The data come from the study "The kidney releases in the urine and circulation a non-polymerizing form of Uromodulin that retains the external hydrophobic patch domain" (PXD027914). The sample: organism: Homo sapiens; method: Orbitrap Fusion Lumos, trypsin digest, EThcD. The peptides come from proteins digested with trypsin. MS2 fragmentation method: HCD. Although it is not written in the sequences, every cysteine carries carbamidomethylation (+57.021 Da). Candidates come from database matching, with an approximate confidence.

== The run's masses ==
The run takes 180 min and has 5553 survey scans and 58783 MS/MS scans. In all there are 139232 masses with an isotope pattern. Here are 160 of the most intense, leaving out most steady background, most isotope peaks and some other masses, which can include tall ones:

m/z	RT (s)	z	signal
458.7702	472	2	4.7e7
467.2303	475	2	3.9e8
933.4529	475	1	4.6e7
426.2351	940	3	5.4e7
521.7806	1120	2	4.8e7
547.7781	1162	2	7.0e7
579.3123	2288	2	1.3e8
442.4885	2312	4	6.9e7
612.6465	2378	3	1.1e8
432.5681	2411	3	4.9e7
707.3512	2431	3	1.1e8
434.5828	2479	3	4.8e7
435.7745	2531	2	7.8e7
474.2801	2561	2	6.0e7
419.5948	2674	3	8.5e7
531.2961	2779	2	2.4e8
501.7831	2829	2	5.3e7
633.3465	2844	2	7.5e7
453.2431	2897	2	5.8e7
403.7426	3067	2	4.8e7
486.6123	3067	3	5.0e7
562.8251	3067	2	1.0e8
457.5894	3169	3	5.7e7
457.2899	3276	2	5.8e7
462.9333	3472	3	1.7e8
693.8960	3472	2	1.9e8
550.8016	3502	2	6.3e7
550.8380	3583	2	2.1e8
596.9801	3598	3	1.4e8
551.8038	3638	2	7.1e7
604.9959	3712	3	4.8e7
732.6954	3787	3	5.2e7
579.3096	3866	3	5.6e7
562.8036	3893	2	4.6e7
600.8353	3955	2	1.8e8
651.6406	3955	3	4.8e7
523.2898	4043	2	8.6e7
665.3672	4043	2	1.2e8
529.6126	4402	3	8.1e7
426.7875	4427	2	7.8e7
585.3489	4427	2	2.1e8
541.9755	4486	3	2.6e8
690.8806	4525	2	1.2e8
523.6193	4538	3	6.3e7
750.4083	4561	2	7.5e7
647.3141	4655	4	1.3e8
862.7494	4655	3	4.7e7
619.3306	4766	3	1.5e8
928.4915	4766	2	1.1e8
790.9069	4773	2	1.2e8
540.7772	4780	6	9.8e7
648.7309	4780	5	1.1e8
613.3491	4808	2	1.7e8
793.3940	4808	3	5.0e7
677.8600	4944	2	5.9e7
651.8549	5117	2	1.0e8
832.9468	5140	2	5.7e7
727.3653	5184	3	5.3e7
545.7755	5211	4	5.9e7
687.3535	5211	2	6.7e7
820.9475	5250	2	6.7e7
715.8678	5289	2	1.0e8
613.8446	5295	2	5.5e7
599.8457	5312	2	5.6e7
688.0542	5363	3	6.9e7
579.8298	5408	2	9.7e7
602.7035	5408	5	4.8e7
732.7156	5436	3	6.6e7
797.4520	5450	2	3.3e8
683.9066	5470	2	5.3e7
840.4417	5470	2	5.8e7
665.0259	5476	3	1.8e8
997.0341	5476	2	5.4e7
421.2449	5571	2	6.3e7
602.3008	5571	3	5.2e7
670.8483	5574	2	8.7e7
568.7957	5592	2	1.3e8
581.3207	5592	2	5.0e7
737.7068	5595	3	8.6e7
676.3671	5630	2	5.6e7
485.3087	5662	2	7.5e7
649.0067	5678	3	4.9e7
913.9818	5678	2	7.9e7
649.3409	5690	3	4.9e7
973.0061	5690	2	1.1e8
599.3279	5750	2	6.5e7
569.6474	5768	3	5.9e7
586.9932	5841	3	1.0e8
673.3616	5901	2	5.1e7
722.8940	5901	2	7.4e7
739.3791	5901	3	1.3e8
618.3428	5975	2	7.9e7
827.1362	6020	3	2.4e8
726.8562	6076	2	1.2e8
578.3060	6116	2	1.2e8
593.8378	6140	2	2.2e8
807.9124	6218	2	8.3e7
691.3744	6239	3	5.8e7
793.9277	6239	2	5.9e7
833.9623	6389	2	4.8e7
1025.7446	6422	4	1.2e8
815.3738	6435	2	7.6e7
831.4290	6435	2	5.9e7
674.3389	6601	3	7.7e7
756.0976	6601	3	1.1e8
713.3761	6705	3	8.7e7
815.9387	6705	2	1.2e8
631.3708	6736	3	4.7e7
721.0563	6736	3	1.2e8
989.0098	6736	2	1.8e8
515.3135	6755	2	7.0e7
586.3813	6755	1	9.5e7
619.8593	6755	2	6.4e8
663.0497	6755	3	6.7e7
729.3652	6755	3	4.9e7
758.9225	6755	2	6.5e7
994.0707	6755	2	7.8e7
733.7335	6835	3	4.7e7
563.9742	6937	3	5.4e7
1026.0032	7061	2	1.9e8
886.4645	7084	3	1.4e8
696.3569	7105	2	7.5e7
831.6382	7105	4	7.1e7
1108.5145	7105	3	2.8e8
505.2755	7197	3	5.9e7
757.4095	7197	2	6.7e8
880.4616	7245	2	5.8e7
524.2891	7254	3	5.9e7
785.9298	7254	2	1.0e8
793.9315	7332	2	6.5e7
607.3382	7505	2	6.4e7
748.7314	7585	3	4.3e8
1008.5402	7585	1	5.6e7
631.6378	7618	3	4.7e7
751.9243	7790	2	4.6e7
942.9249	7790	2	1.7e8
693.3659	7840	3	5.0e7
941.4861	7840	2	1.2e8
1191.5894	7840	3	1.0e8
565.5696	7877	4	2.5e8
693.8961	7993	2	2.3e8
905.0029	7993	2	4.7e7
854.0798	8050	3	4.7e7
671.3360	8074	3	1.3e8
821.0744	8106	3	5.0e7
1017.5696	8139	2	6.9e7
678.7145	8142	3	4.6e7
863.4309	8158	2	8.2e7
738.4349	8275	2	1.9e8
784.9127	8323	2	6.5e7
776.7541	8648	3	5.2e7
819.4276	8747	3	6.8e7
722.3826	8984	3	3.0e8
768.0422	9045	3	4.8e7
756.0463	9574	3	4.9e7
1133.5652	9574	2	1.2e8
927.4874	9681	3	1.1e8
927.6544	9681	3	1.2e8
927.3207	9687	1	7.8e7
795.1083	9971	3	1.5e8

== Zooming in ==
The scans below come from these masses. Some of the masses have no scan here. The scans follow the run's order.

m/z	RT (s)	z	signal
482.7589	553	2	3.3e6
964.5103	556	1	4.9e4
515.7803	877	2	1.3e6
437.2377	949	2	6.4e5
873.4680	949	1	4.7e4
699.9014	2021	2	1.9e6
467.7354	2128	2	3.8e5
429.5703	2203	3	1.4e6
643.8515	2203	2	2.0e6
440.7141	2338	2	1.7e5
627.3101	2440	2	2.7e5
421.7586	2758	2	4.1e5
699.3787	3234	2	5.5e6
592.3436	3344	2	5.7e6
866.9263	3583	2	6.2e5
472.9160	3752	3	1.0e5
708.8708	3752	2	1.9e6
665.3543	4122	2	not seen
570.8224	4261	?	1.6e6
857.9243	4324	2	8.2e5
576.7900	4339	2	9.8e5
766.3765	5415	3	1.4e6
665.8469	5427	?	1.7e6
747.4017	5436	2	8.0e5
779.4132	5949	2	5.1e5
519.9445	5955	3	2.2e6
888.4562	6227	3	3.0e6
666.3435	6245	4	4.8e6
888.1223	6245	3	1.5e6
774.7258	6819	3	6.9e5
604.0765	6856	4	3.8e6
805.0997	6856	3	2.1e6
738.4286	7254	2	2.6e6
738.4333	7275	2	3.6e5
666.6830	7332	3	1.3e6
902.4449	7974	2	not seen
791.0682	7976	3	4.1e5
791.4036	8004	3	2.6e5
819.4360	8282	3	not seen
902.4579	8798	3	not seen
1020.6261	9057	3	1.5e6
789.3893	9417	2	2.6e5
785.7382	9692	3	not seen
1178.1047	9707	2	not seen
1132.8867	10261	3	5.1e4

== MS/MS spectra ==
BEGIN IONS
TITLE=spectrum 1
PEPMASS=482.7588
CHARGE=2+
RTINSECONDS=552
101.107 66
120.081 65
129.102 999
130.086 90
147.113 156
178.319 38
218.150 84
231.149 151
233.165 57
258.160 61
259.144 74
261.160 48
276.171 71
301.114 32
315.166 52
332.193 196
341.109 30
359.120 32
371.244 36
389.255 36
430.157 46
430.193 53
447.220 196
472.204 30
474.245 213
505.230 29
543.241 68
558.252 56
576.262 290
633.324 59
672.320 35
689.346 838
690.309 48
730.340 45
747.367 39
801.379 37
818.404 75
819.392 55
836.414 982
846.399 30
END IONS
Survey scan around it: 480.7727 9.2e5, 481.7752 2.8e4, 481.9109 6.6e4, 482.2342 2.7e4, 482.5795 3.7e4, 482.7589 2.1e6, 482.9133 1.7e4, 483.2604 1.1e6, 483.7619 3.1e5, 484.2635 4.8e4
Peptide matches:
  KFLEDNAK (99%)
Fragment assignments: a1+ 101.107 | imm F 120.081 | y1-H2O+ 129.102 | y1-NH3+ 130.086 | y1+ 147.113 | y2+ 218.150 | int. FL-CO 233.165 | b2-H2O+ 258.160 | b2-NH3+ 259.144 | int. FL 261.160 | b2+ 276.171 | int. DNA 301.114 | y3-NH3+ 315.166 | y3+ 332.193 | int. EDN-H2O 341.109 | int. EDN 359.120 | b3-H2O+ 371.244 | b3+ 389.255 | int. EDNA 430.157 | y4-NH3+ 430.193 | y4+ 447.220 | int. LEDN 472.204 | parent-NH3++ 474.245 | int. FLED 505.230 | y5-H2O+ 558.252 | y5+ 576.262 | b5+ 633.324 | y6-NH3+ 672.320 | y6+ 689.346 | b6-NH3+ 730.340 | b6+ 747.367 | b7-NH3+ 801.379 | b7+ 818.404 | y7-NH3+ 819.392 | y7+ 836.414

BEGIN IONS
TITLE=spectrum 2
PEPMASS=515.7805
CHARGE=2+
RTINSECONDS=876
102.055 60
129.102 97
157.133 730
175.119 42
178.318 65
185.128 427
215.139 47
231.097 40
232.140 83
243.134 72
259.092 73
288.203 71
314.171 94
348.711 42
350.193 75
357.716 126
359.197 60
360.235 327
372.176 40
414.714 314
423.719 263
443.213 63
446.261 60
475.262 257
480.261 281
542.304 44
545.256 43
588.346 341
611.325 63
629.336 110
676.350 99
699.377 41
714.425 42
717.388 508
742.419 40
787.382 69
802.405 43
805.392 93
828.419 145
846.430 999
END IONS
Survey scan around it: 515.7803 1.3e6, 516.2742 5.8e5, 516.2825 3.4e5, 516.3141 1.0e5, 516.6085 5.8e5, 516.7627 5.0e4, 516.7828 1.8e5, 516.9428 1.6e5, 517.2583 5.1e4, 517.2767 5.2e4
Peptide matches:
  ALEELDKGR (99%)
Fragment assignments: imm E 102.055 | a2+ 157.133 | y1+ 175.119 | b2+ 185.128 | int. LE-CO 215.139 | int. EE-CO 231.097 | y2+ 232.140 | int. LE 243.134 | int. EE 259.092 | b3+ 314.171 | y6-H2O++ 350.193 | y6++ 359.197 | y3+ 360.235 | int. LEE 372.176 | y7-H2O++ 414.714 | y7++ 423.719 | b4+ 443.213 | y4+ 475.262 | y8++ 480.261 | y5+ 588.346 | y6-H2O+ 699.377 | y6+ 717.388 | y7-H2O+ 828.419 | y7+ 846.430

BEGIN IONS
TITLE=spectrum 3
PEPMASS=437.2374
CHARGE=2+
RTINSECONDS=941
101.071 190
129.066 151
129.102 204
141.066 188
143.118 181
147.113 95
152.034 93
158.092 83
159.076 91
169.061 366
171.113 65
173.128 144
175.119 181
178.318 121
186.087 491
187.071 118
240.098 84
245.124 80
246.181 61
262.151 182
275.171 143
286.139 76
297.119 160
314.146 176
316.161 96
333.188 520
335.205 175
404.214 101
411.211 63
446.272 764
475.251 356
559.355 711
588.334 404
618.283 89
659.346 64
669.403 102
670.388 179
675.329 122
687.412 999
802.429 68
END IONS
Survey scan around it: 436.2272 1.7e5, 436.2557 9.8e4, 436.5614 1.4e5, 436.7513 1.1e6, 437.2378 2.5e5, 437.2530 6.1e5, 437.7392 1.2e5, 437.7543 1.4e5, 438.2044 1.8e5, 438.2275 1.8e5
Peptide matches:
  ADVLAEGAK (99%)
Fragment assignments: y1-H2O+ 129.102 | y1+ 147.113 | a2+ 159.076 | b2-H2O+ 169.061 | b2+ 187.071 | y3+ 275.171 | b3+ 286.139 | y4+ 404.214 | y5+ 475.251 | y6+ 588.334 | y8+ 802.429

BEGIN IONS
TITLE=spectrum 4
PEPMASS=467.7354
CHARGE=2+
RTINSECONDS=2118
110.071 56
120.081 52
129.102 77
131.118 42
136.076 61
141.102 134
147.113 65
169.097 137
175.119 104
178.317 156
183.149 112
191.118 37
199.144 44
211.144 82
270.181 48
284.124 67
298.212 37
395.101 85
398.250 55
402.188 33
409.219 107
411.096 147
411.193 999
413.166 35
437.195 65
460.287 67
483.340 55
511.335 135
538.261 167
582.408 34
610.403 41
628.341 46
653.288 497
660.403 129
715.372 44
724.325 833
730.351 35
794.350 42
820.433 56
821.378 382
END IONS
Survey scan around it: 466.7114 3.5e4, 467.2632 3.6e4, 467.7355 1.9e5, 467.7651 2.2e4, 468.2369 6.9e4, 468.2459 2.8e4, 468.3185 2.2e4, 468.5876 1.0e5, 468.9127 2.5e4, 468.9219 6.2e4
Peptide matches:
  LPADEFSR (99%)
Fragment assignments: imm F 120.081 | int. PA-CO 141.102 | int. PA 169.097 | y1+ 175.119 | a2+ 183.149 | b2+ 211.144 | int. PAD 284.124 | y7-H2O++ 402.188 | y3+ 409.219 | y7++ 411.193 | int. PADE 413.166 | y4+ 538.261 | y5+ 653.288 | y6+ 724.325 | y7+ 821.378

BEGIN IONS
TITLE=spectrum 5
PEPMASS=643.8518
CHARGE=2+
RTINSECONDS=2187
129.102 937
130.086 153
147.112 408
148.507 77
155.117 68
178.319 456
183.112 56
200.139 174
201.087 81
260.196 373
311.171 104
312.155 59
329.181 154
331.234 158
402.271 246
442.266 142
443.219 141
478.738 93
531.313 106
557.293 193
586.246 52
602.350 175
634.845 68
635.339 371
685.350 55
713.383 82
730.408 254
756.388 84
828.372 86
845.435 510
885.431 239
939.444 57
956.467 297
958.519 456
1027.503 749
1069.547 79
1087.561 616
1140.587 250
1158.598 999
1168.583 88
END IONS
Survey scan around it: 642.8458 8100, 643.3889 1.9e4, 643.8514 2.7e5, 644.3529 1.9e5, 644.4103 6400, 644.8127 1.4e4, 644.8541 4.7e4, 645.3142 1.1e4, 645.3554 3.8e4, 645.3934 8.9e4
Peptide matches:
  KAELDQAEAALK (99%)
Fragment assignments: y1-H2O+ 129.102 | y1-NH3+ 130.086 | y1+ 147.112 | b2-NH3+ 183.112 | b2+ 200.139 | int. AE 201.087 | y2+ 260.196 | b3-H2O+ 311.171 | b3-NH3+ 312.155 | b3+ 329.181 | y3+ 331.234 | y4+ 402.271 | b4+ 442.266 | b8++ 443.219 | b9++ 478.738 | y5+ 531.313 | b5+ 557.293 | y6+ 602.350 | parent-H2O++ 634.845 | parent-NH3++ 635.339 | b6+ 685.350 | y7-NH3+ 713.383 | y7+ 730.408 | b7+ 756.388 | y8+ 845.435 | b8+ 885.431 | b9-NH3+ 939.444 | b9+ 956.467 | y9+ 958.519 | b10+ 1027.503 | y10-H2O+ 1069.547 | y10+ 1087.561 | b11+ 1140.587 | y11+ 1158.598

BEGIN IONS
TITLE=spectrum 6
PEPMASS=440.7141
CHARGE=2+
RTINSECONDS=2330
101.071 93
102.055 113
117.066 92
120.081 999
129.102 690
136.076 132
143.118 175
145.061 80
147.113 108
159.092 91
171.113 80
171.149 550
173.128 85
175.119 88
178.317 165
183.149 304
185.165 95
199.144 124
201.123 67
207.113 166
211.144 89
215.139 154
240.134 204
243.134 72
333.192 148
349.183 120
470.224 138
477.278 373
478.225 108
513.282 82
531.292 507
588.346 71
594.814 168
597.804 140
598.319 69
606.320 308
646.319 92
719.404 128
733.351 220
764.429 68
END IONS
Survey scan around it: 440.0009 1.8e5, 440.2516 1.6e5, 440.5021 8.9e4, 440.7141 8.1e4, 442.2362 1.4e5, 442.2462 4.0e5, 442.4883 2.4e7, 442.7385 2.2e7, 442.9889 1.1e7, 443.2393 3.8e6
Peptide matches:
  FSDPTWK (99%)
Fragment assignments: imm F 120.081 | y1-H2O+ 129.102 | y1+ 147.113 | imm W 159.092 | a2+ 207.113 | y2+ 333.192 | y4-H2O+ 513.282 | y4+ 531.292 | y5+ 646.319 | y6+ 733.351

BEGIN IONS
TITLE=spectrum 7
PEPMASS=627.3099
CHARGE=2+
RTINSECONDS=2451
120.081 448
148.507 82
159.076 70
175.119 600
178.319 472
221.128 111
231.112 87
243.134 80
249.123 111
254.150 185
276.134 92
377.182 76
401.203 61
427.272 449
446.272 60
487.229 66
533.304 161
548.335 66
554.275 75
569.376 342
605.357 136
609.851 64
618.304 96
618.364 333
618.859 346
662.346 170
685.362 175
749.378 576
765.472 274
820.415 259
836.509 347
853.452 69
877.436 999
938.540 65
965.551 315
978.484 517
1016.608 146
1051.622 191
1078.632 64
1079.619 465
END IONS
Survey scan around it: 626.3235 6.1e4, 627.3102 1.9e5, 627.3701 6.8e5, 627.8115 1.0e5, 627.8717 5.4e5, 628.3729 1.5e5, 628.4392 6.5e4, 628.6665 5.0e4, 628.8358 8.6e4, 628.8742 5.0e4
Peptide matches:
  GAFTGASESTLGR (99%)
Fragment assignments: imm F 120.081 | int. TG 159.076 | y1+ 175.119 | int. FT-CO 221.128 | int. FT-H2O 231.112 | int. FT 249.123 | b3+ 276.134 | b4+ 377.182 | y4+ 446.272 | b6-H2O+ 487.229 | y5+ 533.304 | y11-H2O++ 554.275 | parent-H2O++ 618.304 | y6+ 662.346 | y7+ 749.378 | y8+ 820.415 | y9+ 877.436 | y10+ 978.484

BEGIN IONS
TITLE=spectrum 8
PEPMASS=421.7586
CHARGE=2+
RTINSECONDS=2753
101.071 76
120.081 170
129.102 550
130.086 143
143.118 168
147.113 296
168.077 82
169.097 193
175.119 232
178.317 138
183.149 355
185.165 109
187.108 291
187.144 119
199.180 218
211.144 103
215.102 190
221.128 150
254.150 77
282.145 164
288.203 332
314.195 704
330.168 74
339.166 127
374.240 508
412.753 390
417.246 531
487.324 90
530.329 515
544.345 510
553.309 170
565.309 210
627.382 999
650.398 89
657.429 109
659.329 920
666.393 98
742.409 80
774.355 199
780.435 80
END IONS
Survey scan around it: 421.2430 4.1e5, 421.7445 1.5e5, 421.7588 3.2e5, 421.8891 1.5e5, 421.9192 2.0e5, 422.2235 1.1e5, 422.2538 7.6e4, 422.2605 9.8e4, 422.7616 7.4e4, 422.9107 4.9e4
Peptide matches:
  QGLGIGGLK (99%)
Fragment assignments: a1+ 101.071 | y1-H2O+ 129.102 | y1-NH3+ 130.086 | y1+ 147.113 | b2-H2O+ 168.077 | b3-NH3+ 282.145 | b4-NH3+ 339.166 | y4+ 374.240 | parent-H2O++ 412.753 | y5+ 487.324 | y6+ 544.345 | b7-H2O+ 565.309 | y7+ 657.429

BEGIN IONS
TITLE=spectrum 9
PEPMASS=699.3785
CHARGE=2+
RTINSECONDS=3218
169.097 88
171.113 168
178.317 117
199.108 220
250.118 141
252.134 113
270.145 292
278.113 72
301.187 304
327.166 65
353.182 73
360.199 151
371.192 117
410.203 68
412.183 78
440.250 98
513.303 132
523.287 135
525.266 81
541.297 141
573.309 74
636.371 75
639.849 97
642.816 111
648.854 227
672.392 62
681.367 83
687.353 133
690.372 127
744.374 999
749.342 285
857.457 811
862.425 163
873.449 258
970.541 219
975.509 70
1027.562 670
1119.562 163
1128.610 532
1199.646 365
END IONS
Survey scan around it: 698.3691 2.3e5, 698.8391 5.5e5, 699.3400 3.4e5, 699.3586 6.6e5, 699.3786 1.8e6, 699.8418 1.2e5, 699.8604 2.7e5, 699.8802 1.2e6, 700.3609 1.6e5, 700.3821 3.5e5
Peptide matches:
  TPATGLLGNNVGAGR (99%)
Fragment assignments: int. PA 169.097 | a2+ 171.113 | b2+ 199.108 | b3-H2O+ 252.134 | b3+ 270.145 | int. PATG 327.166 | b4-H2O+ 353.182 | y4+ 360.199 | b4+ 371.192 | b5-H2O+ 410.203 | int. PATGL 440.250 | a6+ 513.303 | b6-H2O+ 523.287 | b6+ 541.297 | y6+ 573.309 | b7-H2O+ 636.371 | y14-H2O++ 639.849 | y14++ 648.854 | y7+ 687.353 | parent-H2O++ 690.372 | y8+ 744.374 | y9+ 857.457 | y10+ 970.541 | y11+ 1027.562 | y12+ 1128.610 | y13+ 1199.646

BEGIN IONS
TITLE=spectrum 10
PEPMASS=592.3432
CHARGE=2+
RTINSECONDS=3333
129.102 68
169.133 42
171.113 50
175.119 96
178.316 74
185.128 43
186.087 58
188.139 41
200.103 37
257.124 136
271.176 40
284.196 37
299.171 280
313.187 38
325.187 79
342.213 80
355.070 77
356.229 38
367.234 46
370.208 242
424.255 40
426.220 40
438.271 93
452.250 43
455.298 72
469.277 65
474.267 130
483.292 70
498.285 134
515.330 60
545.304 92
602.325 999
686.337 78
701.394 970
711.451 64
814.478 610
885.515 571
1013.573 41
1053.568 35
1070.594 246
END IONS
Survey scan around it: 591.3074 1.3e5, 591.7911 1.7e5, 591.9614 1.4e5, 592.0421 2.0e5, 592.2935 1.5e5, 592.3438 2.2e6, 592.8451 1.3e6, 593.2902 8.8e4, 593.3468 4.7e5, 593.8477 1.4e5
Peptide matches:
  IGQALVGAGIER (99%)
Fragment assignments: b2+ 171.113 | y1+ 175.119 | int. AL 185.128 | int. GQ 186.087 | int. QA 200.103 | int. GQA 257.124 | a3+ 271.176 | int. ALV 284.196 | b3+ 299.171 | int. QAL 313.187 | a4+ 342.213 | b4+ 370.208 | a5+ 455.298 | y4+ 474.267 | b5+ 483.292 | y10-H2O++ 498.285 | y5+ 545.304 | y6+ 602.325 | y7+ 701.394 | y8+ 814.478 | y9+ 885.515 | y10+ 1013.573 | y11-NH3+ 1053.568 | y11+ 1070.594

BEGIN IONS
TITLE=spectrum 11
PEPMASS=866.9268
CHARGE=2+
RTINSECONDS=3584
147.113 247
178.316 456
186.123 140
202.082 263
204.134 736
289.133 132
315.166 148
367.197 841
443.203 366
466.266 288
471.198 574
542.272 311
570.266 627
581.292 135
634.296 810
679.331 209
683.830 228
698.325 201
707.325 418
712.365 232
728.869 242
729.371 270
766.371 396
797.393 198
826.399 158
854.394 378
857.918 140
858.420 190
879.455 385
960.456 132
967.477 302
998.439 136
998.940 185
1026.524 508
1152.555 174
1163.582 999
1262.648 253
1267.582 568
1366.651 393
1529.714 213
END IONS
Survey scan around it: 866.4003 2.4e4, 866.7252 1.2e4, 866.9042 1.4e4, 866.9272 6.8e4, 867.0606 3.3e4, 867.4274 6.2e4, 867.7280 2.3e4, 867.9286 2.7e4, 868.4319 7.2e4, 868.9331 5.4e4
Peptide matches:
  FEGHVHFLGQDVYGK (99%)
Fragment assignments: y1+ 147.113 | y2-H2O+ 186.123 | y2+ 204.134 | y3+ 367.197 | a4+ 443.203 | y4+ 466.266 | b4+ 471.198 | a5+ 542.272 | b5+ 570.266 | y5+ 581.292 | b11++ 634.296 | a6+ 679.331 | b12++ 683.830 | b6+ 707.325 | y13++ 728.869 | y13++ isotope 729.371 | y7+ 766.371 | a7+ 826.399 | b7+ 854.394 | parent-H2O++ 857.918 | parent-H2O++ isotope 858.420 | y8+ 879.455 | b8+ 967.477 | y9+ 1026.524 | b10+ 1152.555 | y10+ 1163.582 | y11+ 1262.648 | b11+ 1267.582 | b12+ 1366.651 | b13+ 1529.714

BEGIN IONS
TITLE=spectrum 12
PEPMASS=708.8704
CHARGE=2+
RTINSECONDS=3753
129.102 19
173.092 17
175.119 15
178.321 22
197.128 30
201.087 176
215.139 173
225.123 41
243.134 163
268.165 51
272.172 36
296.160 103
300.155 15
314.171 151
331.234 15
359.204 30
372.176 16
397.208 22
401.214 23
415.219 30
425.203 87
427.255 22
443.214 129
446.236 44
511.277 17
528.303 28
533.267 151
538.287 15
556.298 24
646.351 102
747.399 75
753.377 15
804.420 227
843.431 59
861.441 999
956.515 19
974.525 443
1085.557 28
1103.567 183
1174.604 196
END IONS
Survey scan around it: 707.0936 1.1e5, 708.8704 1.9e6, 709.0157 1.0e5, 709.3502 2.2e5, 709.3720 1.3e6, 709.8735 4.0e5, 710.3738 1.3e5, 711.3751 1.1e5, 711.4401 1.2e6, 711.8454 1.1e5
Peptide matches:
  ELAELGGTISSSPR (99%)
Fragment assignments: int. AE-CO 173.092 | y1+ 175.119 | int. AE 201.087 | a2+ 215.139 | b2-H2O+ 225.123 | b2+ 243.134 | y2+ 272.172 | b3-H2O+ 296.160 | int. ELG 300.155 | b3+ 314.171 | y3+ 359.204 | a4+ 415.219 | b4-H2O+ 425.203 | int. LAEL 427.255 | b4+ 443.214 | y4+ 446.236 | a5+ 528.303 | y5+ 533.267 | b5-H2O+ 538.287 | b5+ 556.298 | y6+ 646.351 | y7+ 747.399 | b8-H2O+ 753.377 | y8+ 804.420 | y9-H2O+ 843.431 | y9+ 861.441 | y10-H2O+ 956.515 | y10+ 974.525 | y11-H2O+ 1085.557 | y11+ 1103.567 | y12+ 1174.604

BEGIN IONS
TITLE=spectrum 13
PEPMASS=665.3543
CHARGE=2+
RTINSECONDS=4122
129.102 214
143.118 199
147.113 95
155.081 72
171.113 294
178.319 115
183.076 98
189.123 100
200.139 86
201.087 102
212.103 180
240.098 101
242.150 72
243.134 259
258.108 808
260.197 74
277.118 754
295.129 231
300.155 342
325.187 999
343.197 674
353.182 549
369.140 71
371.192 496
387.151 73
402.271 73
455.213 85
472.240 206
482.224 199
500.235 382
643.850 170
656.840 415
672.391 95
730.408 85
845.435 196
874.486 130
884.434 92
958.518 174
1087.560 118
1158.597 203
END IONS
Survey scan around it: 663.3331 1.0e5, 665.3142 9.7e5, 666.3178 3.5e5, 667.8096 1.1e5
Against scan 5, this peptide measures about 43.00 Da heavier. The peaks in common include that scan's y1+, y2+, y4+, y7+, y8+, y9+, y10+ and y11+. Shifted by that mass, divided by the ion's charge: scan 5's b9++ to 500.235.
Peptide matches:
  [Carbamyl]-KAELDQAEAALK (70%)
  K[Carbamyl]AELDQAEAALK (20%)
Fragment assignments (first sequence): y1-H2O+ 129.102 | y1+ 147.113 | y2+ 260.197 | y4+ 402.271 | b9++ 500.235 | parent-NH3++ 656.840 | y7+ 730.408 | y8+ 845.435 | y9+ 958.518 | y10+ 1087.560 | y11+ 1158.597

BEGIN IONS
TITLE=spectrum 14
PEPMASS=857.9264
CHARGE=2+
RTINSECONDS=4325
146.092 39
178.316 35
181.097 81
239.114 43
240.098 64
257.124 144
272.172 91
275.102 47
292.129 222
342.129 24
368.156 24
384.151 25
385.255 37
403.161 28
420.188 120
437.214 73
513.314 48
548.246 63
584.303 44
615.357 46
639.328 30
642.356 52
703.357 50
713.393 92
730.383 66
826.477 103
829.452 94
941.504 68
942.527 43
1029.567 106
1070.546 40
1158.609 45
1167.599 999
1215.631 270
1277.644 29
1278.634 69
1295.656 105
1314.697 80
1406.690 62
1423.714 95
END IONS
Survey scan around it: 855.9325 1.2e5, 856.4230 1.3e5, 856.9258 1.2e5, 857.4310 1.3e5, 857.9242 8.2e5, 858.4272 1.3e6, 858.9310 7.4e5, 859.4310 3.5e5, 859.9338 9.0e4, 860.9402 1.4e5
Peptide matches:
  YQQQPEDLAEQLPR (99%)
Fragment assignments: int. QQ 257.124 | y2+ 272.172 | b2-NH3+ 275.102 | b2+ 292.129 | int. PED 342.129 | y3+ 385.255 | b3-NH3+ 403.161 | b3+ 420.188 | y4+ 513.314 | b4+ 548.246 | y10++ 584.303 | y11-H2O++ 639.328 | y5+ 642.356 | y12-H2O++ 703.357 | y6+ 713.393 | y7+ 826.477 | y8+ 941.504 | y9+ 1070.546 | y10+ 1167.599 | y11-H2O+ 1277.644 | y11-NH3+ 1278.634 | y11+ 1295.656 | y12-NH3+ 1406.690 | y12+ 1423.714

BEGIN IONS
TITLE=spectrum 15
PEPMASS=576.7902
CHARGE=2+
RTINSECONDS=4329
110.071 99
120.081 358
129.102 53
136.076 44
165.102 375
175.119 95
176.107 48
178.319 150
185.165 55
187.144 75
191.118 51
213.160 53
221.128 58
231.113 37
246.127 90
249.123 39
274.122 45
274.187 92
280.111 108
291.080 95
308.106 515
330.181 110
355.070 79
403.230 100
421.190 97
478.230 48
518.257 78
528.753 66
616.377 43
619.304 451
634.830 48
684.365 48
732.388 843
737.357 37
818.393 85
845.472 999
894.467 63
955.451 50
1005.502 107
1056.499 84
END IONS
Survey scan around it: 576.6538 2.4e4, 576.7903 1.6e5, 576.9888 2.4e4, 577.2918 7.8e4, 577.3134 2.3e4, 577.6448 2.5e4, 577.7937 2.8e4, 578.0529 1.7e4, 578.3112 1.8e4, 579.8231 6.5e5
Peptide matches:
  FCIITDEVR (99%)
Fragment assignments: imm F 120.081 | y1+ 175.119 | int. CI-CO 246.127 | int. CI 274.122 | y2+ 274.187 | a2+ 280.111 | b2+ 308.106 | y3+ 403.230 | b3+ 421.190 | y4+ 518.257 | y5+ 619.304 | y6+ 732.388 | y7+ 845.472 | y8+ 1005.502

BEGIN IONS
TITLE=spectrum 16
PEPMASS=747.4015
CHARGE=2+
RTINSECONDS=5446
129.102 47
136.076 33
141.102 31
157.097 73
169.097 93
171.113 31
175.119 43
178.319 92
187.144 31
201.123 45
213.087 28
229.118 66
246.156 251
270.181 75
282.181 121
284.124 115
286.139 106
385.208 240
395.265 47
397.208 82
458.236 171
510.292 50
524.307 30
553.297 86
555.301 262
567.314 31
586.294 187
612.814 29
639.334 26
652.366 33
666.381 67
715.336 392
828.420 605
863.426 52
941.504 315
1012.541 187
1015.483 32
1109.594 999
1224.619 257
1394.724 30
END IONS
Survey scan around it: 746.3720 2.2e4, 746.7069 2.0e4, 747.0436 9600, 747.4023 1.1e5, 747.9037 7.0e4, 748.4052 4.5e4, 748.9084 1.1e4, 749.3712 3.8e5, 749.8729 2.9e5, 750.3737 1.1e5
Peptide matches:
  VGIDPALLEQPDAR (99%)
Fragment assignments: a2+ 129.102 | int. PA-CO 141.102 | b2+ 157.097 | int. PA 169.097 | int. GI 171.113 | y1+ 175.119 | int. ID-CO 201.123 | int. DP 213.087 | int. ID 229.118 | y2+ 246.156 | b3+ 270.181 | int. PAL 282.181 | int. DPA 284.124 | int. GID 286.139 | b4+ 385.208 | int. PALL 395.265 | int. IDPA 397.208 | y4+ 458.236 | int. PALLE 524.307 | b6+ 553.297 | y10++ 555.301 | y5+ 586.294 | y11++ 612.814 | int. PALLEQ 652.366 | b7+ 666.381 | y6+ 715.336 | y7+ 828.420 | y8+ 941.504 | y9+ 1012.541 | y10+ 1109.594 | y11+ 1224.619 | y13+ 1394.724

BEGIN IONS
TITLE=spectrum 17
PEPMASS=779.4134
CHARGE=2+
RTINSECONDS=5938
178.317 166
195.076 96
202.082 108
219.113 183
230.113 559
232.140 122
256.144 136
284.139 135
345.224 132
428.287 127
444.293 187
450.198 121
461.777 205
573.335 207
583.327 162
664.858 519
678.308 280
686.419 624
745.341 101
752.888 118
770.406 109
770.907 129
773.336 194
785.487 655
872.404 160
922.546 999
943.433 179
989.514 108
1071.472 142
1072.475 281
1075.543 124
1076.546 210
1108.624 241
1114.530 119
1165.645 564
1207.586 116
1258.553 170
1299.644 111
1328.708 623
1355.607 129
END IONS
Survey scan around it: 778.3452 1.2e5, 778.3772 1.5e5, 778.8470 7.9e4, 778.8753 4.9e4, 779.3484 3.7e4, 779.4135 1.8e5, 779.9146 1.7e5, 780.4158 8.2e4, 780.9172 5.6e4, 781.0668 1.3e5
Peptide matches:
  TQYGWHVLEVLGR (99%)
Fragment assignments: b2+ 230.113 | y2+ 232.140 | y3+ 345.224 | y4+ 444.293 | b4+ 450.198 | y8++ 461.777 | y5+ 573.335 | y10++ 583.327 | y11++ 664.858 | y6+ 686.419 | a6+ 745.341 | parent-H2O++ 770.406 | parent-H2O++ isotope 770.907 | b6+ 773.336 | y7+ 785.487 | b7+ 872.404 | y8+ 922.546 | y9+ 1108.624 | b9+ 1114.530 | y10+ 1165.645 | y11+ 1328.708

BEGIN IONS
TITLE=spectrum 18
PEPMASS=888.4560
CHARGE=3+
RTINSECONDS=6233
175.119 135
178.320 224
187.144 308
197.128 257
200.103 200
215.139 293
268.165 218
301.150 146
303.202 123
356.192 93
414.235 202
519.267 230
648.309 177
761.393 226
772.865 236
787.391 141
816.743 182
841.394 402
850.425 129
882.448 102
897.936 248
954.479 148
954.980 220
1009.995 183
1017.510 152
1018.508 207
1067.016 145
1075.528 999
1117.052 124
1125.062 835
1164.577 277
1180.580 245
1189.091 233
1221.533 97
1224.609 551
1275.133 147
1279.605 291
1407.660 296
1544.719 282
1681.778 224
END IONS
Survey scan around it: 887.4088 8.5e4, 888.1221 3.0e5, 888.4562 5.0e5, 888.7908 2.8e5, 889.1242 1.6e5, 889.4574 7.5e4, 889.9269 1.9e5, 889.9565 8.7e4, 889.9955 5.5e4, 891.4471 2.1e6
Peptide matches:
  LTAQVNQIIHHQDFQQLESAWR via the M+1 peak (99%)
Fragment assignments: y1+ 175.119 | a2+ 187.144 | b2-H2O+ 197.128 | int. AQ 200.103 | b2+ 215.139 | b3-H2O+ 268.165 | int. TAQ 301.150 | int. NQI 356.192 | b4+ 414.235 | y4+ 519.267 | y5+ 648.309 | y6+ 761.393 | y12++ 772.865 | y20+++ 816.743 | y13++ 841.394 | y21+++ 850.425 | parent-NH3+++ 882.448 | y14++ 897.936 | y15++ 954.479 | y15++ isotope 954.980 | y16-NH3++ 1009.995 | y8+ 1017.510 | y16++ 1018.508 | y17-NH3++ 1067.016 | y17++ 1075.528 | y18++ 1125.062 | y9+ 1164.577 | y19-NH3++ 1180.580 | y19++ 1189.091 | y20++ 1224.609 | y21++ 1275.133 | y10+ 1279.605 | y11+ 1407.660 | y12+ 1544.719 | y13+ 1681.778

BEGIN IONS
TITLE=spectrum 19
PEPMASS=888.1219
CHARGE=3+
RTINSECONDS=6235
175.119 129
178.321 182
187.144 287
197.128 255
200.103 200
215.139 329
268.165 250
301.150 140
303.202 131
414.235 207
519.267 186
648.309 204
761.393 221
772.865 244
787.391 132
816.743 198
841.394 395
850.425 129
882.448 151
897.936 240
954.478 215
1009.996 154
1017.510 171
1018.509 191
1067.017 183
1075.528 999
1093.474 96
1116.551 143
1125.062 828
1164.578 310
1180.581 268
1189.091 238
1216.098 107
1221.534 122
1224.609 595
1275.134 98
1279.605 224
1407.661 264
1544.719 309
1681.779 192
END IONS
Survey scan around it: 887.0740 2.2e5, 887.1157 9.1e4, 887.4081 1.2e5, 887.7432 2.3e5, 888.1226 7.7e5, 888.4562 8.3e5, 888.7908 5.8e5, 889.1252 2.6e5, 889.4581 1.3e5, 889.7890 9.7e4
Peptide matches:
  LTAQVNQIIHHQDFQQLESAWR (99%)
Fragment assignments: y1+ 175.119 | a2+ 187.144 | b2-H2O+ 197.128 | int. AQ 200.103 | b2+ 215.139 | b3-H2O+ 268.165 | int. TAQ 301.150 | b4+ 414.235 | y4+ 519.267 | y5+ 648.309 | y6+ 761.393 | y12++ 772.865 | y20+++ 816.743 | y13++ 841.394 | y21+++ 850.425 | parent-NH3+++ 882.448 | y14++ 897.936 | y15++ 954.478 | y16-NH3++ 1009.996 | y8+ 1017.510 | y16++ 1018.509 | y17-NH3++ 1067.017 | y17++ 1075.528 | y18-NH3++ 1116.551 | y18++ 1125.062 | y9+ 1164.578 | y19-NH3++ 1180.581 | y19++ 1189.091 | y20-NH3++ 1216.098 | y20++ 1224.609 | y21++ 1275.134 | y10+ 1279.605 | y11+ 1407.661 | y12+ 1544.719 | y13+ 1681.779

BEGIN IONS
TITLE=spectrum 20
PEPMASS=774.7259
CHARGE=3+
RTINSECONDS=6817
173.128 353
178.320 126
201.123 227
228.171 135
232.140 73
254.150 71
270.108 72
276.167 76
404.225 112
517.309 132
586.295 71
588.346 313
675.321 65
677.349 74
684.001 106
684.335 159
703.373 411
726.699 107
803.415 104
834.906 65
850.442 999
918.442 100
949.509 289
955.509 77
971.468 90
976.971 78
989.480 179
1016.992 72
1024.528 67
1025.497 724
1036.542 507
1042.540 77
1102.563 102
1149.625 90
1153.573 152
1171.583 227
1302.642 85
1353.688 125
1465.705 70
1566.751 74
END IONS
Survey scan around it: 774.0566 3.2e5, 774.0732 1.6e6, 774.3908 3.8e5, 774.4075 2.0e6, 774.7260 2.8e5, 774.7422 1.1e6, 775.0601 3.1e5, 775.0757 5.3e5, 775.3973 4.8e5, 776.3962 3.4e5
Peptide matches:
  TVEEKPLSASELAVFDAMQTR (90%)
Fragment assignments: a2+ 173.128 | b2+ 201.123 | y2+ 276.167 | y3+ 404.225 | b11++ 586.295 | y12++ 684.335 | b9+ 955.509 | b10-H2O+ 1024.528 | b10+ 1042.540 | b11-H2O+ 1153.573 | b11+ 1171.583
Probable second peptide in the scan: VKPSELTTYEALADKQWEGR [z=3] - b2+ 228.171 | y2+ 232.140 | y5+ 675.321 | y6+ 803.415 | y7+ 918.442 | y8+ 989.480 | y9+ 1102.563 | y11+ 1302.642 | y12+ 1465.705 | y13+ 1566.751

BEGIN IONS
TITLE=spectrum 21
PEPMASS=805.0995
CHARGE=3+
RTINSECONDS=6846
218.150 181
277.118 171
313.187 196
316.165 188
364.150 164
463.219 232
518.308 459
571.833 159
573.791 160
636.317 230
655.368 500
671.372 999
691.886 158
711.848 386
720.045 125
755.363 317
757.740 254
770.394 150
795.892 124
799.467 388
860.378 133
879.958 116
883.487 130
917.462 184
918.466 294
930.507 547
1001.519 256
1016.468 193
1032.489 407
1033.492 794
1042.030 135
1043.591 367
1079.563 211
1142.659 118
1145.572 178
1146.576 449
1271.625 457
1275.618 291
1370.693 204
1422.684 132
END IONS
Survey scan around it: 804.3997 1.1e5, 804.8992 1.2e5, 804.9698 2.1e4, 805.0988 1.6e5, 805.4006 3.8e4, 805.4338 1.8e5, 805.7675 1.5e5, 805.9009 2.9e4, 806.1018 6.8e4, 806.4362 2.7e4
Peptide matches:
  AALGVDKIDSWDVLMKPENIAK (99%)
Fragment assignments: y2+ 218.150 | b4+ 313.187 | y10++ 571.833 | b12++ 636.317 | y6+ 671.372 | y19+++ 720.045 | y20+++ 757.740 | y7+ 799.467 | y15++ 879.958 | b9+ 883.487 | y8+ 930.507 | y17++ 1001.519 | b19++ 1042.030 | y9+ 1043.591 | y19++ 1079.563 | y10+ 1142.659 | b12+ 1271.625 | b13+ 1370.693

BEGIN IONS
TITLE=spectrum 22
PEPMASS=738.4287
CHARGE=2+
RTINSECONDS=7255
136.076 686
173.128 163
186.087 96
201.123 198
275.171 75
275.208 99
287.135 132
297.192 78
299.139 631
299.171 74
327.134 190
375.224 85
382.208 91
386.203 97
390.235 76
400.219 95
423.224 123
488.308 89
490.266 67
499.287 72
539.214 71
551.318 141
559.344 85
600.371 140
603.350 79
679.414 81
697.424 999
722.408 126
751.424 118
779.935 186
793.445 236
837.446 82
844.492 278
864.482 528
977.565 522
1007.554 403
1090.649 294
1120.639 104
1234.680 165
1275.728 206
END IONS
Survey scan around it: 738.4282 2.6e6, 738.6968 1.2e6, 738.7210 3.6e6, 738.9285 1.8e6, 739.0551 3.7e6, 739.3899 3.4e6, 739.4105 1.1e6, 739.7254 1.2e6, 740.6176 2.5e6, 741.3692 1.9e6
Peptide matches:
  VTGQLLAAYALLDK (99%)
Fragment assignments: imm Y 136.076 | a2+ 173.128 | int. GQ 186.087 | b2+ 201.123 | int. TGQ 287.135 | int. GQL 299.171 | y3+ 375.224 | b4+ 386.203 | int. TGQL 400.219 | y4+ 488.308 | b5+ 499.287 | y5+ 559.344 | y6+ 722.408 | y7+ 793.445 | y8+ 864.482 | y9+ 977.565 | y10+ 1090.649 | y12+ 1275.728
Probable second peptide in the scan: YYETVGPGLNIYFPPIDKK [z=3] - y2+ 275.208 | b2+ 327.134 | y3+ 390.235 | y5+ 600.371 | y6+ 697.424 | y7+ 844.492 | y8+ 1007.554 | y9+ 1120.639 | y10+ 1234.680

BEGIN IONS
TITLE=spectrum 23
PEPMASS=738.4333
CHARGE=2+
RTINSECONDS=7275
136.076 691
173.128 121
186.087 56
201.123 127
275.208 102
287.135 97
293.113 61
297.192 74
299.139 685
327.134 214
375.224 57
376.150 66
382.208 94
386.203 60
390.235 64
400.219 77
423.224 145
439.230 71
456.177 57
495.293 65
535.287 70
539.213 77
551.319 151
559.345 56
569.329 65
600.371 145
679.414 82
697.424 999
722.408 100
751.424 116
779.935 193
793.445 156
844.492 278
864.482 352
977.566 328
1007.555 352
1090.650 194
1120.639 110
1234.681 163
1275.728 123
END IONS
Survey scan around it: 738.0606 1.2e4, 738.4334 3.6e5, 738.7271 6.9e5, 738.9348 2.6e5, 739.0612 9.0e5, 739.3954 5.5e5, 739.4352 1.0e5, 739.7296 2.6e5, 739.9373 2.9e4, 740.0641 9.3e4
Same precursor as scan 22 and at about the same time. Recurring here: scan 22's y3+, y5+, y6+, y7+, y8+, y9+, y10+ and y12+.
Peptide matches:
  VTGQLLAAYALLDK (90%)
Fragment assignments: imm Y 136.076 | a2+ 173.128 | b2+ 201.123 | int. TGQ 287.135 | y3+ 375.224 | b4+ 386.203 | int. TGQL 400.219 | y5+ 559.345 | y6+ 722.408 | y7+ 793.445 | y8+ 864.482 | y9+ 977.566 | y10+ 1090.650 | y12+ 1275.728

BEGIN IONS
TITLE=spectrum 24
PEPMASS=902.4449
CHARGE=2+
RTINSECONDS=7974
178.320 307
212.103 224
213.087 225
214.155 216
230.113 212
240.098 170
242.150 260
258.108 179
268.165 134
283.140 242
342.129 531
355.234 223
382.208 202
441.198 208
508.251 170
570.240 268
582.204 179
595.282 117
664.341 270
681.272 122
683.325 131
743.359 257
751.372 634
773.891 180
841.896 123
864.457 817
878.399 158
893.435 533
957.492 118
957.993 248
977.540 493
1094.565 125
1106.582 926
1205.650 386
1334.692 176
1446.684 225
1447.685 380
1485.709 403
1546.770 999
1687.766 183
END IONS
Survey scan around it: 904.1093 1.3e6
Peptide matches:
  QEPDEVEILSGVFEGR (99%)
Fragment assignments: int. PD 213.087 | a2+ 230.113 | b2-H2O+ 240.098 | b2+ 258.108 | int. EPD 342.129 | int. PDEV 441.198 | y4+ 508.251 | int. PDEVE 570.240 | b5-NH3+ 582.204 | y6+ 664.341 | b6-NH3+ 681.272 | int. PDEVEI 683.325 | y7+ 751.372 | y14++ 773.891 | y8+ 864.457 | parent-H2O++ 893.435 | y9+ 977.540 | y10+ 1106.582 | y11+ 1205.650 | y12+ 1334.692 | y14+ 1546.770

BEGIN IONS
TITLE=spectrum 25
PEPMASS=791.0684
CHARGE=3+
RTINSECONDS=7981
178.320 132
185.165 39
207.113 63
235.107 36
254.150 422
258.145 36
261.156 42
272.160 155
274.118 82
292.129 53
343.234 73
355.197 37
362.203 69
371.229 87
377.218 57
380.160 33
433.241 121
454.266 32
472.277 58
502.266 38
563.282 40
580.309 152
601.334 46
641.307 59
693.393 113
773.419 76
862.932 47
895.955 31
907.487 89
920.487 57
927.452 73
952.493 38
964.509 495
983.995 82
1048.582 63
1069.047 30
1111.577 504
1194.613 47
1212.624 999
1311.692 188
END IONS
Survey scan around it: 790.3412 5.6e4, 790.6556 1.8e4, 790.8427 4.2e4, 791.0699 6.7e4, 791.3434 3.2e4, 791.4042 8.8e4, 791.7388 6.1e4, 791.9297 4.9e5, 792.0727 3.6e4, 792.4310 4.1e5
Peptide matches:
  FSGLIETMDESIKFPIWTEK (60%)
  FSGLIETM[Oxidation]DEAIKFPIWTEK (30%)
Fragment assignments (first sequence): a2+ 207.113 | b2+ 235.107 | y2-H2O+ 258.145 | b3-H2O+ 274.118 | b3+ 292.129 | y4+ 563.282 | y6+ 773.419 | y14++ 862.932 | b16-H2O++ 895.955 | y7+ 920.487 | y15++ 927.452 | y16++ 983.995 | y8+ 1048.582 | y18++ 1069.047
Probable second peptide in the scan: GTLVTFGDVLFATNK [z=2] - y2+ 261.156 | b3+ 272.160 | y3+ 362.203 | b4+ 371.229 | y4+ 433.241 | b5+ 472.277 | y5+ 580.309 | y6+ 693.393 | y8+ 907.487 | y9+ 964.509 | y10+ 1111.577 | y11+ 1212.624 | y12+ 1311.692

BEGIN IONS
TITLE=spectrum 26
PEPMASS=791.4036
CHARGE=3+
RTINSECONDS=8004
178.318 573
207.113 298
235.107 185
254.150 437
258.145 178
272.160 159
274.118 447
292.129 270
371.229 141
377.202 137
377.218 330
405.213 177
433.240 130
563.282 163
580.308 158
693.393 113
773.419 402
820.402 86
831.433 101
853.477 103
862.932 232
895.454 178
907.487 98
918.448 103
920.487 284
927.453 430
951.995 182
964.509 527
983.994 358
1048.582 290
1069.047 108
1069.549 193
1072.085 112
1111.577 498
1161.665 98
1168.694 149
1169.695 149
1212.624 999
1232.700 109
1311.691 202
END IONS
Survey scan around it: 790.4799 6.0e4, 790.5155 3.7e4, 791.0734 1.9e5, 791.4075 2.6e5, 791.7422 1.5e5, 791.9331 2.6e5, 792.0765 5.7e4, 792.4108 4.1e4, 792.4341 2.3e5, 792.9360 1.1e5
Peptide matches:
  FSGLIETM[Oxidation]DEAIKFPIWTEK via the M+1 peak (98%)
Fragment assignments: a2+ 207.113 | b2+ 235.107 | y2-H2O+ 258.145 | b3-H2O+ 274.118 | b3+ 292.129 | int. SGLI 371.229 | y3+ 377.202 | a4+ 377.218 | b4+ 405.213 | y4+ 563.282 | y6+ 773.419 | y14++ 862.932 | y15-CH4SO++ 895.454 | y15-H2O++ 918.448 | y7+ 920.487 | y15++ 927.453 | y16-CH4SO++ 951.995 | y16++ 983.994 | y8+ 1048.582 | y18++ 1069.047 | y18++ isotope 1069.549 | y9+ 1161.665 | y10+ 1232.700

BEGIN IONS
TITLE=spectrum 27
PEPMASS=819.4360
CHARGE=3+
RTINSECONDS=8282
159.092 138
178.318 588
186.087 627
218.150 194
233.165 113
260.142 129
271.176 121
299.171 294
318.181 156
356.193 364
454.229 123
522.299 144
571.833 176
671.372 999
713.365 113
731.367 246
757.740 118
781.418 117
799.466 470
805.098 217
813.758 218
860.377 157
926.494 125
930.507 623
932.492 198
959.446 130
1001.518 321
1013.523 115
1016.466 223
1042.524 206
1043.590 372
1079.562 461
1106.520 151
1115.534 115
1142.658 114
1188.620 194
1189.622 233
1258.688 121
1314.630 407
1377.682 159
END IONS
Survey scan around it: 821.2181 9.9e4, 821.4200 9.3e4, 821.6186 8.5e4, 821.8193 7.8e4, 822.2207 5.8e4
Relative to scan 21, the neutral mass is about 43.01 Da heavier. Shared peaks include scan 21's y7+, y8+, y9+, y10+, y10++, y17++, y19++ and y20+++. Shifted by that mass: that scan's b4+ to 356.193, b9+ to 926.494, b12+ to 1314.630.
Peptide matches:
  [Carbamyl]-AALGVDKIDSWDVLMKPENIAK (85%)
  anything else (15%)
Fragment assignments: imm W 159.092 | b2+ 186.087 | y2+ 218.150 | int. MK 260.142 | a3+ 271.176 | b3+ 299.171 | b4+ 356.193 | int. PENI 454.229 | y9++ 522.299 | y10++ 571.833 | y6+ 671.372 | y20+++ 757.740 | y21+++ 781.418 | y7+ 799.466 | parent-NH3+++ 813.758 | b9+ 926.494 | y8+ 930.507 | y17++ 1001.518 | b10+ 1013.523 | y9+ 1043.590 | y19++ 1079.562 | y10+ 1142.658 | b12+ 1314.630

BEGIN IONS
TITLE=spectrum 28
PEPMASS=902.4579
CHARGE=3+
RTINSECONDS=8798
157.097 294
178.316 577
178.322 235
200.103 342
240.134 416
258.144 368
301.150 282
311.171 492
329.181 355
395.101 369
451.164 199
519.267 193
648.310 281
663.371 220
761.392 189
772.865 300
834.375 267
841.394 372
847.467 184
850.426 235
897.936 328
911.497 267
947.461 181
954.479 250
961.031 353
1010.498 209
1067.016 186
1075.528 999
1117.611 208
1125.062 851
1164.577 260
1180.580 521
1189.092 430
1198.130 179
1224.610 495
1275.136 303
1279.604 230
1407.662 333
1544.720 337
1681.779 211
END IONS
Compared with scan 19, this peptide measures about 43.01 Da heavier. Recurring here: that scan's y14++, y15++, y17++, y18++, y19++, y20++, y21++ and y21+++. Shifted by that mass: that scan's b2+ to 258.144.
Peptide matches:
  [Carbamyl]-LTAQVNQIIHHQDFQQLESAWR (85%)
  anything else (15%)
Fragment assignments: b1+ 157.097 | int. AQ 200.103 | b2-H2O+ 240.134 | b2+ 258.144 | int. TAQ 301.150 | b3-H2O+ 311.171 | b3+ 329.181 | y4+ 519.267 | y5+ 648.310 | y6+ 761.392 | y12++ 772.865 | y13++ 841.394 | y21+++ 850.426 | y14++ 897.936 | b8+ 911.497 | y15++ 954.479 | y17-NH3++ 1067.016 | y17++ 1075.528 | y18++ 1125.062 | y9+ 1164.577 | y19-NH3++ 1180.580 | y19++ 1189.092 | y20++ 1224.610 | y21++ 1275.136 | y10+ 1279.604 | y11+ 1407.662 | y12+ 1544.720 | y13+ 1681.779

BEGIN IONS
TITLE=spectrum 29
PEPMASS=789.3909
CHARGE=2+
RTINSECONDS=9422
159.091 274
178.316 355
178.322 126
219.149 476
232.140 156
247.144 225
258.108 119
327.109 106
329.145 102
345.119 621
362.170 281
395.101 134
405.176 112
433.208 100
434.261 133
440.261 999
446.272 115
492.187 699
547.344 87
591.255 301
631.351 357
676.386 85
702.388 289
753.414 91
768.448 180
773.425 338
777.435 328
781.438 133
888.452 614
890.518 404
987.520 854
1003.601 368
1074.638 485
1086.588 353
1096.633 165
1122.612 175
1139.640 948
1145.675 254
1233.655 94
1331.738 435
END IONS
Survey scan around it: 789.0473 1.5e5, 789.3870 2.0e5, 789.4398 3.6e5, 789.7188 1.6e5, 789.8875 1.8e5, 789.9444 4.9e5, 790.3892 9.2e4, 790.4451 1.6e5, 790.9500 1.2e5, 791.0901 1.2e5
Peptide matches:
  [Carbamyl]-DWFVVDAAGQTLGR (80%)
  anything else (20%)
Fragment assignments: imm W 159.091 | int. FV-CO 219.149 | y2+ 232.140 | int. FV 247.144 | int. DAA 258.108 | b2-H2O+ 327.109 | b2+ 345.119 | y4+ 446.272 | b3+ 492.187 | b4+ 591.255 | y6+ 631.351 | y7+ 702.388 | y8+ 773.425 | y9+ 888.452 | y10+ 987.520 | y11+ 1086.588 | y12+ 1233.655

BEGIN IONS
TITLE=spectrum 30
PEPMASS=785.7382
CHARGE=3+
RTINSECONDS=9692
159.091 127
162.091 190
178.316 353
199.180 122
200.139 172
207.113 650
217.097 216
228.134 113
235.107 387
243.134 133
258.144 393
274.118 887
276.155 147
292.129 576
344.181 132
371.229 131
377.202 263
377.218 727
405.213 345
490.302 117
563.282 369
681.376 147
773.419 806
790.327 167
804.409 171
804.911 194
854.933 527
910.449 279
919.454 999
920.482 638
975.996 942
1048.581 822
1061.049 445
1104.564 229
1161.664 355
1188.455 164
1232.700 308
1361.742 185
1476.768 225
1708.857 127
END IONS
Peptide matches:
  FSGLIETMDEAIKFPIWTEK (99%)
Fragment assignments: imm W 159.091 | a2+ 207.113 | b2-H2O+ 217.097 | b2+ 235.107 | int. IE 243.134 | y2-H2O+ 258.144 | b3-H2O+ 274.118 | y2+ 276.155 | b3+ 292.129 | int. IET 344.181 | int. SGLI 371.229 | y3+ 377.202 | a4+ 377.218 | b4+ 405.213 | y4+ 563.282 | y11++ 681.376 | y6+ 773.419 | y13++ 804.409 | y13++ isotope 804.911 | y14++ 854.933 | y15-H2O++ 910.449 | y15++ 919.454 | y7+ 920.482 | y16++ 975.996 | y8+ 1048.581 | y18++ 1061.049 | y19++ 1104.564 | y9+ 1161.664 | y10+ 1232.700 | y11+ 1361.742 | y12+ 1476.768 | y14+ 1708.857

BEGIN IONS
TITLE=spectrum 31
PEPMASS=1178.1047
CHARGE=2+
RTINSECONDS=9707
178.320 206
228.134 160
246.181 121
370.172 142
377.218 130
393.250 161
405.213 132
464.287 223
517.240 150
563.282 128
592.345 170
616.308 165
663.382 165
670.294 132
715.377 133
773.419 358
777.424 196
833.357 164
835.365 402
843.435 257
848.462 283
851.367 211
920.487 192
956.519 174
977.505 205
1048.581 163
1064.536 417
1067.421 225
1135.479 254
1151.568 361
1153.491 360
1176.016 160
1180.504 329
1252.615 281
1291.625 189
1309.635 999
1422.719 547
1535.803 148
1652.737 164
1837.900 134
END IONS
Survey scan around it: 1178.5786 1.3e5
Same neutral mass as scan 30, in a different charge state and at about the same time. Shared peaks include that scan's b4+, y4+, y6+, y7+ and y8+.
Peptide matches:
  FSGLIETMDEAIKFPIWTEK (90%)
Fragment assignments: a4+ 377.218 | b4+ 405.213 | y4+ 563.282 | y6+ 773.419 | y7+ 920.487 | y8+ 1048.581 | y15+ 1837.900
Probable second peptide in the scan: AGAAGSSWYSSQPTGNFVVQILGTSSEANAQAFVK [z=3] - y2+ 246.181 | y3+ 393.250 | y4+ 464.287 | y5+ 592.345 | y6+ 663.382 | y7+ 777.424 | y8+ 848.462 | b9+ 851.367 | y9+ 977.505 | y10+ 1064.536 | y11+ 1151.568 | b12+ 1153.491 | y12+ 1252.615 | y13+ 1309.635 | y14+ 1422.719 | y15+ 1535.803

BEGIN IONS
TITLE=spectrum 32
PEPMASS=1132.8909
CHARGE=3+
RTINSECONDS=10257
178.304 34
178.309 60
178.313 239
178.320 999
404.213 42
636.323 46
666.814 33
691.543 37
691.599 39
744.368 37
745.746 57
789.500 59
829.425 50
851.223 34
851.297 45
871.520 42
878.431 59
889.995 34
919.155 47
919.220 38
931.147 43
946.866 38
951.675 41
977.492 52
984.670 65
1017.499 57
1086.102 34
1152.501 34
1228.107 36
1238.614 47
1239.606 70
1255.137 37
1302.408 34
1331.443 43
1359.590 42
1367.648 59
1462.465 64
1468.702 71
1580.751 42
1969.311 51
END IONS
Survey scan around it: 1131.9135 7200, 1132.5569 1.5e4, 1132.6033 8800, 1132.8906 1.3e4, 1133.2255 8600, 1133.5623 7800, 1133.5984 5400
Peptide matches:
  FGVSAAAASAGPAAAAAVVEEQTEFNVMLTEAGEK via the M+2 peak (60%)
  anything else (40%)
Fragment assignments: y4+ 404.213 | b9-H2O+ 744.368 | y8+ 878.431 | y9+ 977.492 | y11+ 1238.614 | y12+ 1367.648 | y13+ 1468.702

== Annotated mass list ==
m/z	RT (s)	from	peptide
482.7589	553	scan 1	KFLEDNAK
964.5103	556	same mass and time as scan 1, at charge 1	KFLEDNAK
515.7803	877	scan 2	ALEELDKGR
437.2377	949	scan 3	ADVLAEGAK
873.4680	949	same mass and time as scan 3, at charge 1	ADVLAEGAK
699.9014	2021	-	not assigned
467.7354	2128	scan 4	LPADEFSR
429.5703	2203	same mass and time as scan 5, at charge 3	KAELDQAEAALK
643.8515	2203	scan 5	KAELDQAEAALK
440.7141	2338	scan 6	FSDPTWK
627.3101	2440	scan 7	GAFTGASESTLGR
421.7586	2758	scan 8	QGLGIGGLK
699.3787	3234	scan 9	TPATGLLGNNVGAGR
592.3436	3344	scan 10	IGQALVGAGIER
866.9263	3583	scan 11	FEGHVHFLGQDVYGK
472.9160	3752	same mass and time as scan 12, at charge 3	ELAELGGTISSSPR
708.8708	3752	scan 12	ELAELGGTISSSPR
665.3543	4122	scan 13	[Carbamyl]-KAELDQAEAALK (site uncertain)
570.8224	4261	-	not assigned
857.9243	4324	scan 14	YQQQPEDLAEQLPR
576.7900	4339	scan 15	FCIITDEVR
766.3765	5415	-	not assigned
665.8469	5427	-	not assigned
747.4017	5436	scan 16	VGIDPALLEQPDAR
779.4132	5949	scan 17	TQYGWHVLEVLGR
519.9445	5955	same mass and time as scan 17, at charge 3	TQYGWHVLEVLGR
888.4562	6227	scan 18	LTAQVNQIIHHQDFQQLESAWR via the M+1 peak
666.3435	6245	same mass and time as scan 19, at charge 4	LTAQVNQIIHHQDFQQLESAWR
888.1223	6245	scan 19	LTAQVNQIIHHQDFQQLESAWR
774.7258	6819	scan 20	TVEEKPLSASELAVFDAMQTR
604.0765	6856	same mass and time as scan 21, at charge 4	AALGVDKIDSWDVLMKPENIAK
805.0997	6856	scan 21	AALGVDKIDSWDVLMKPENIAK
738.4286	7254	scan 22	VTGQLLAAYALLDK
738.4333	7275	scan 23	VTGQLLAAYALLDK
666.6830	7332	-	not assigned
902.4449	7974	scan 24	QEPDEVEILSGVFEGR
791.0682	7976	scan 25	FSGLIETMDESIKFPIWTEK (uncertain)
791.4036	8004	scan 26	FSGLIETM[Oxidation]DEAIKFPIWTEK via the M+1 peak
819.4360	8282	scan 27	[Carbamyl]-AALGVDKIDSWDVLMKPENIAK
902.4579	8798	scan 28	[Carbamyl]-LTAQVNQIIHHQDFQQLESAWR
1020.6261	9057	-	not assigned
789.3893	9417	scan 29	[Carbamyl]-DWFVVDAAGQTLGR (uncertain)
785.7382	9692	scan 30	FSGLIETMDEAIKFPIWTEK
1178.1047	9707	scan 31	FSGLIETMDEAIKFPIWTEK
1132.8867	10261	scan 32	FGVSAAAASAGPAAAAAVVEEQTEFNVMLTEAGEK via the M+2 peak (uncertain)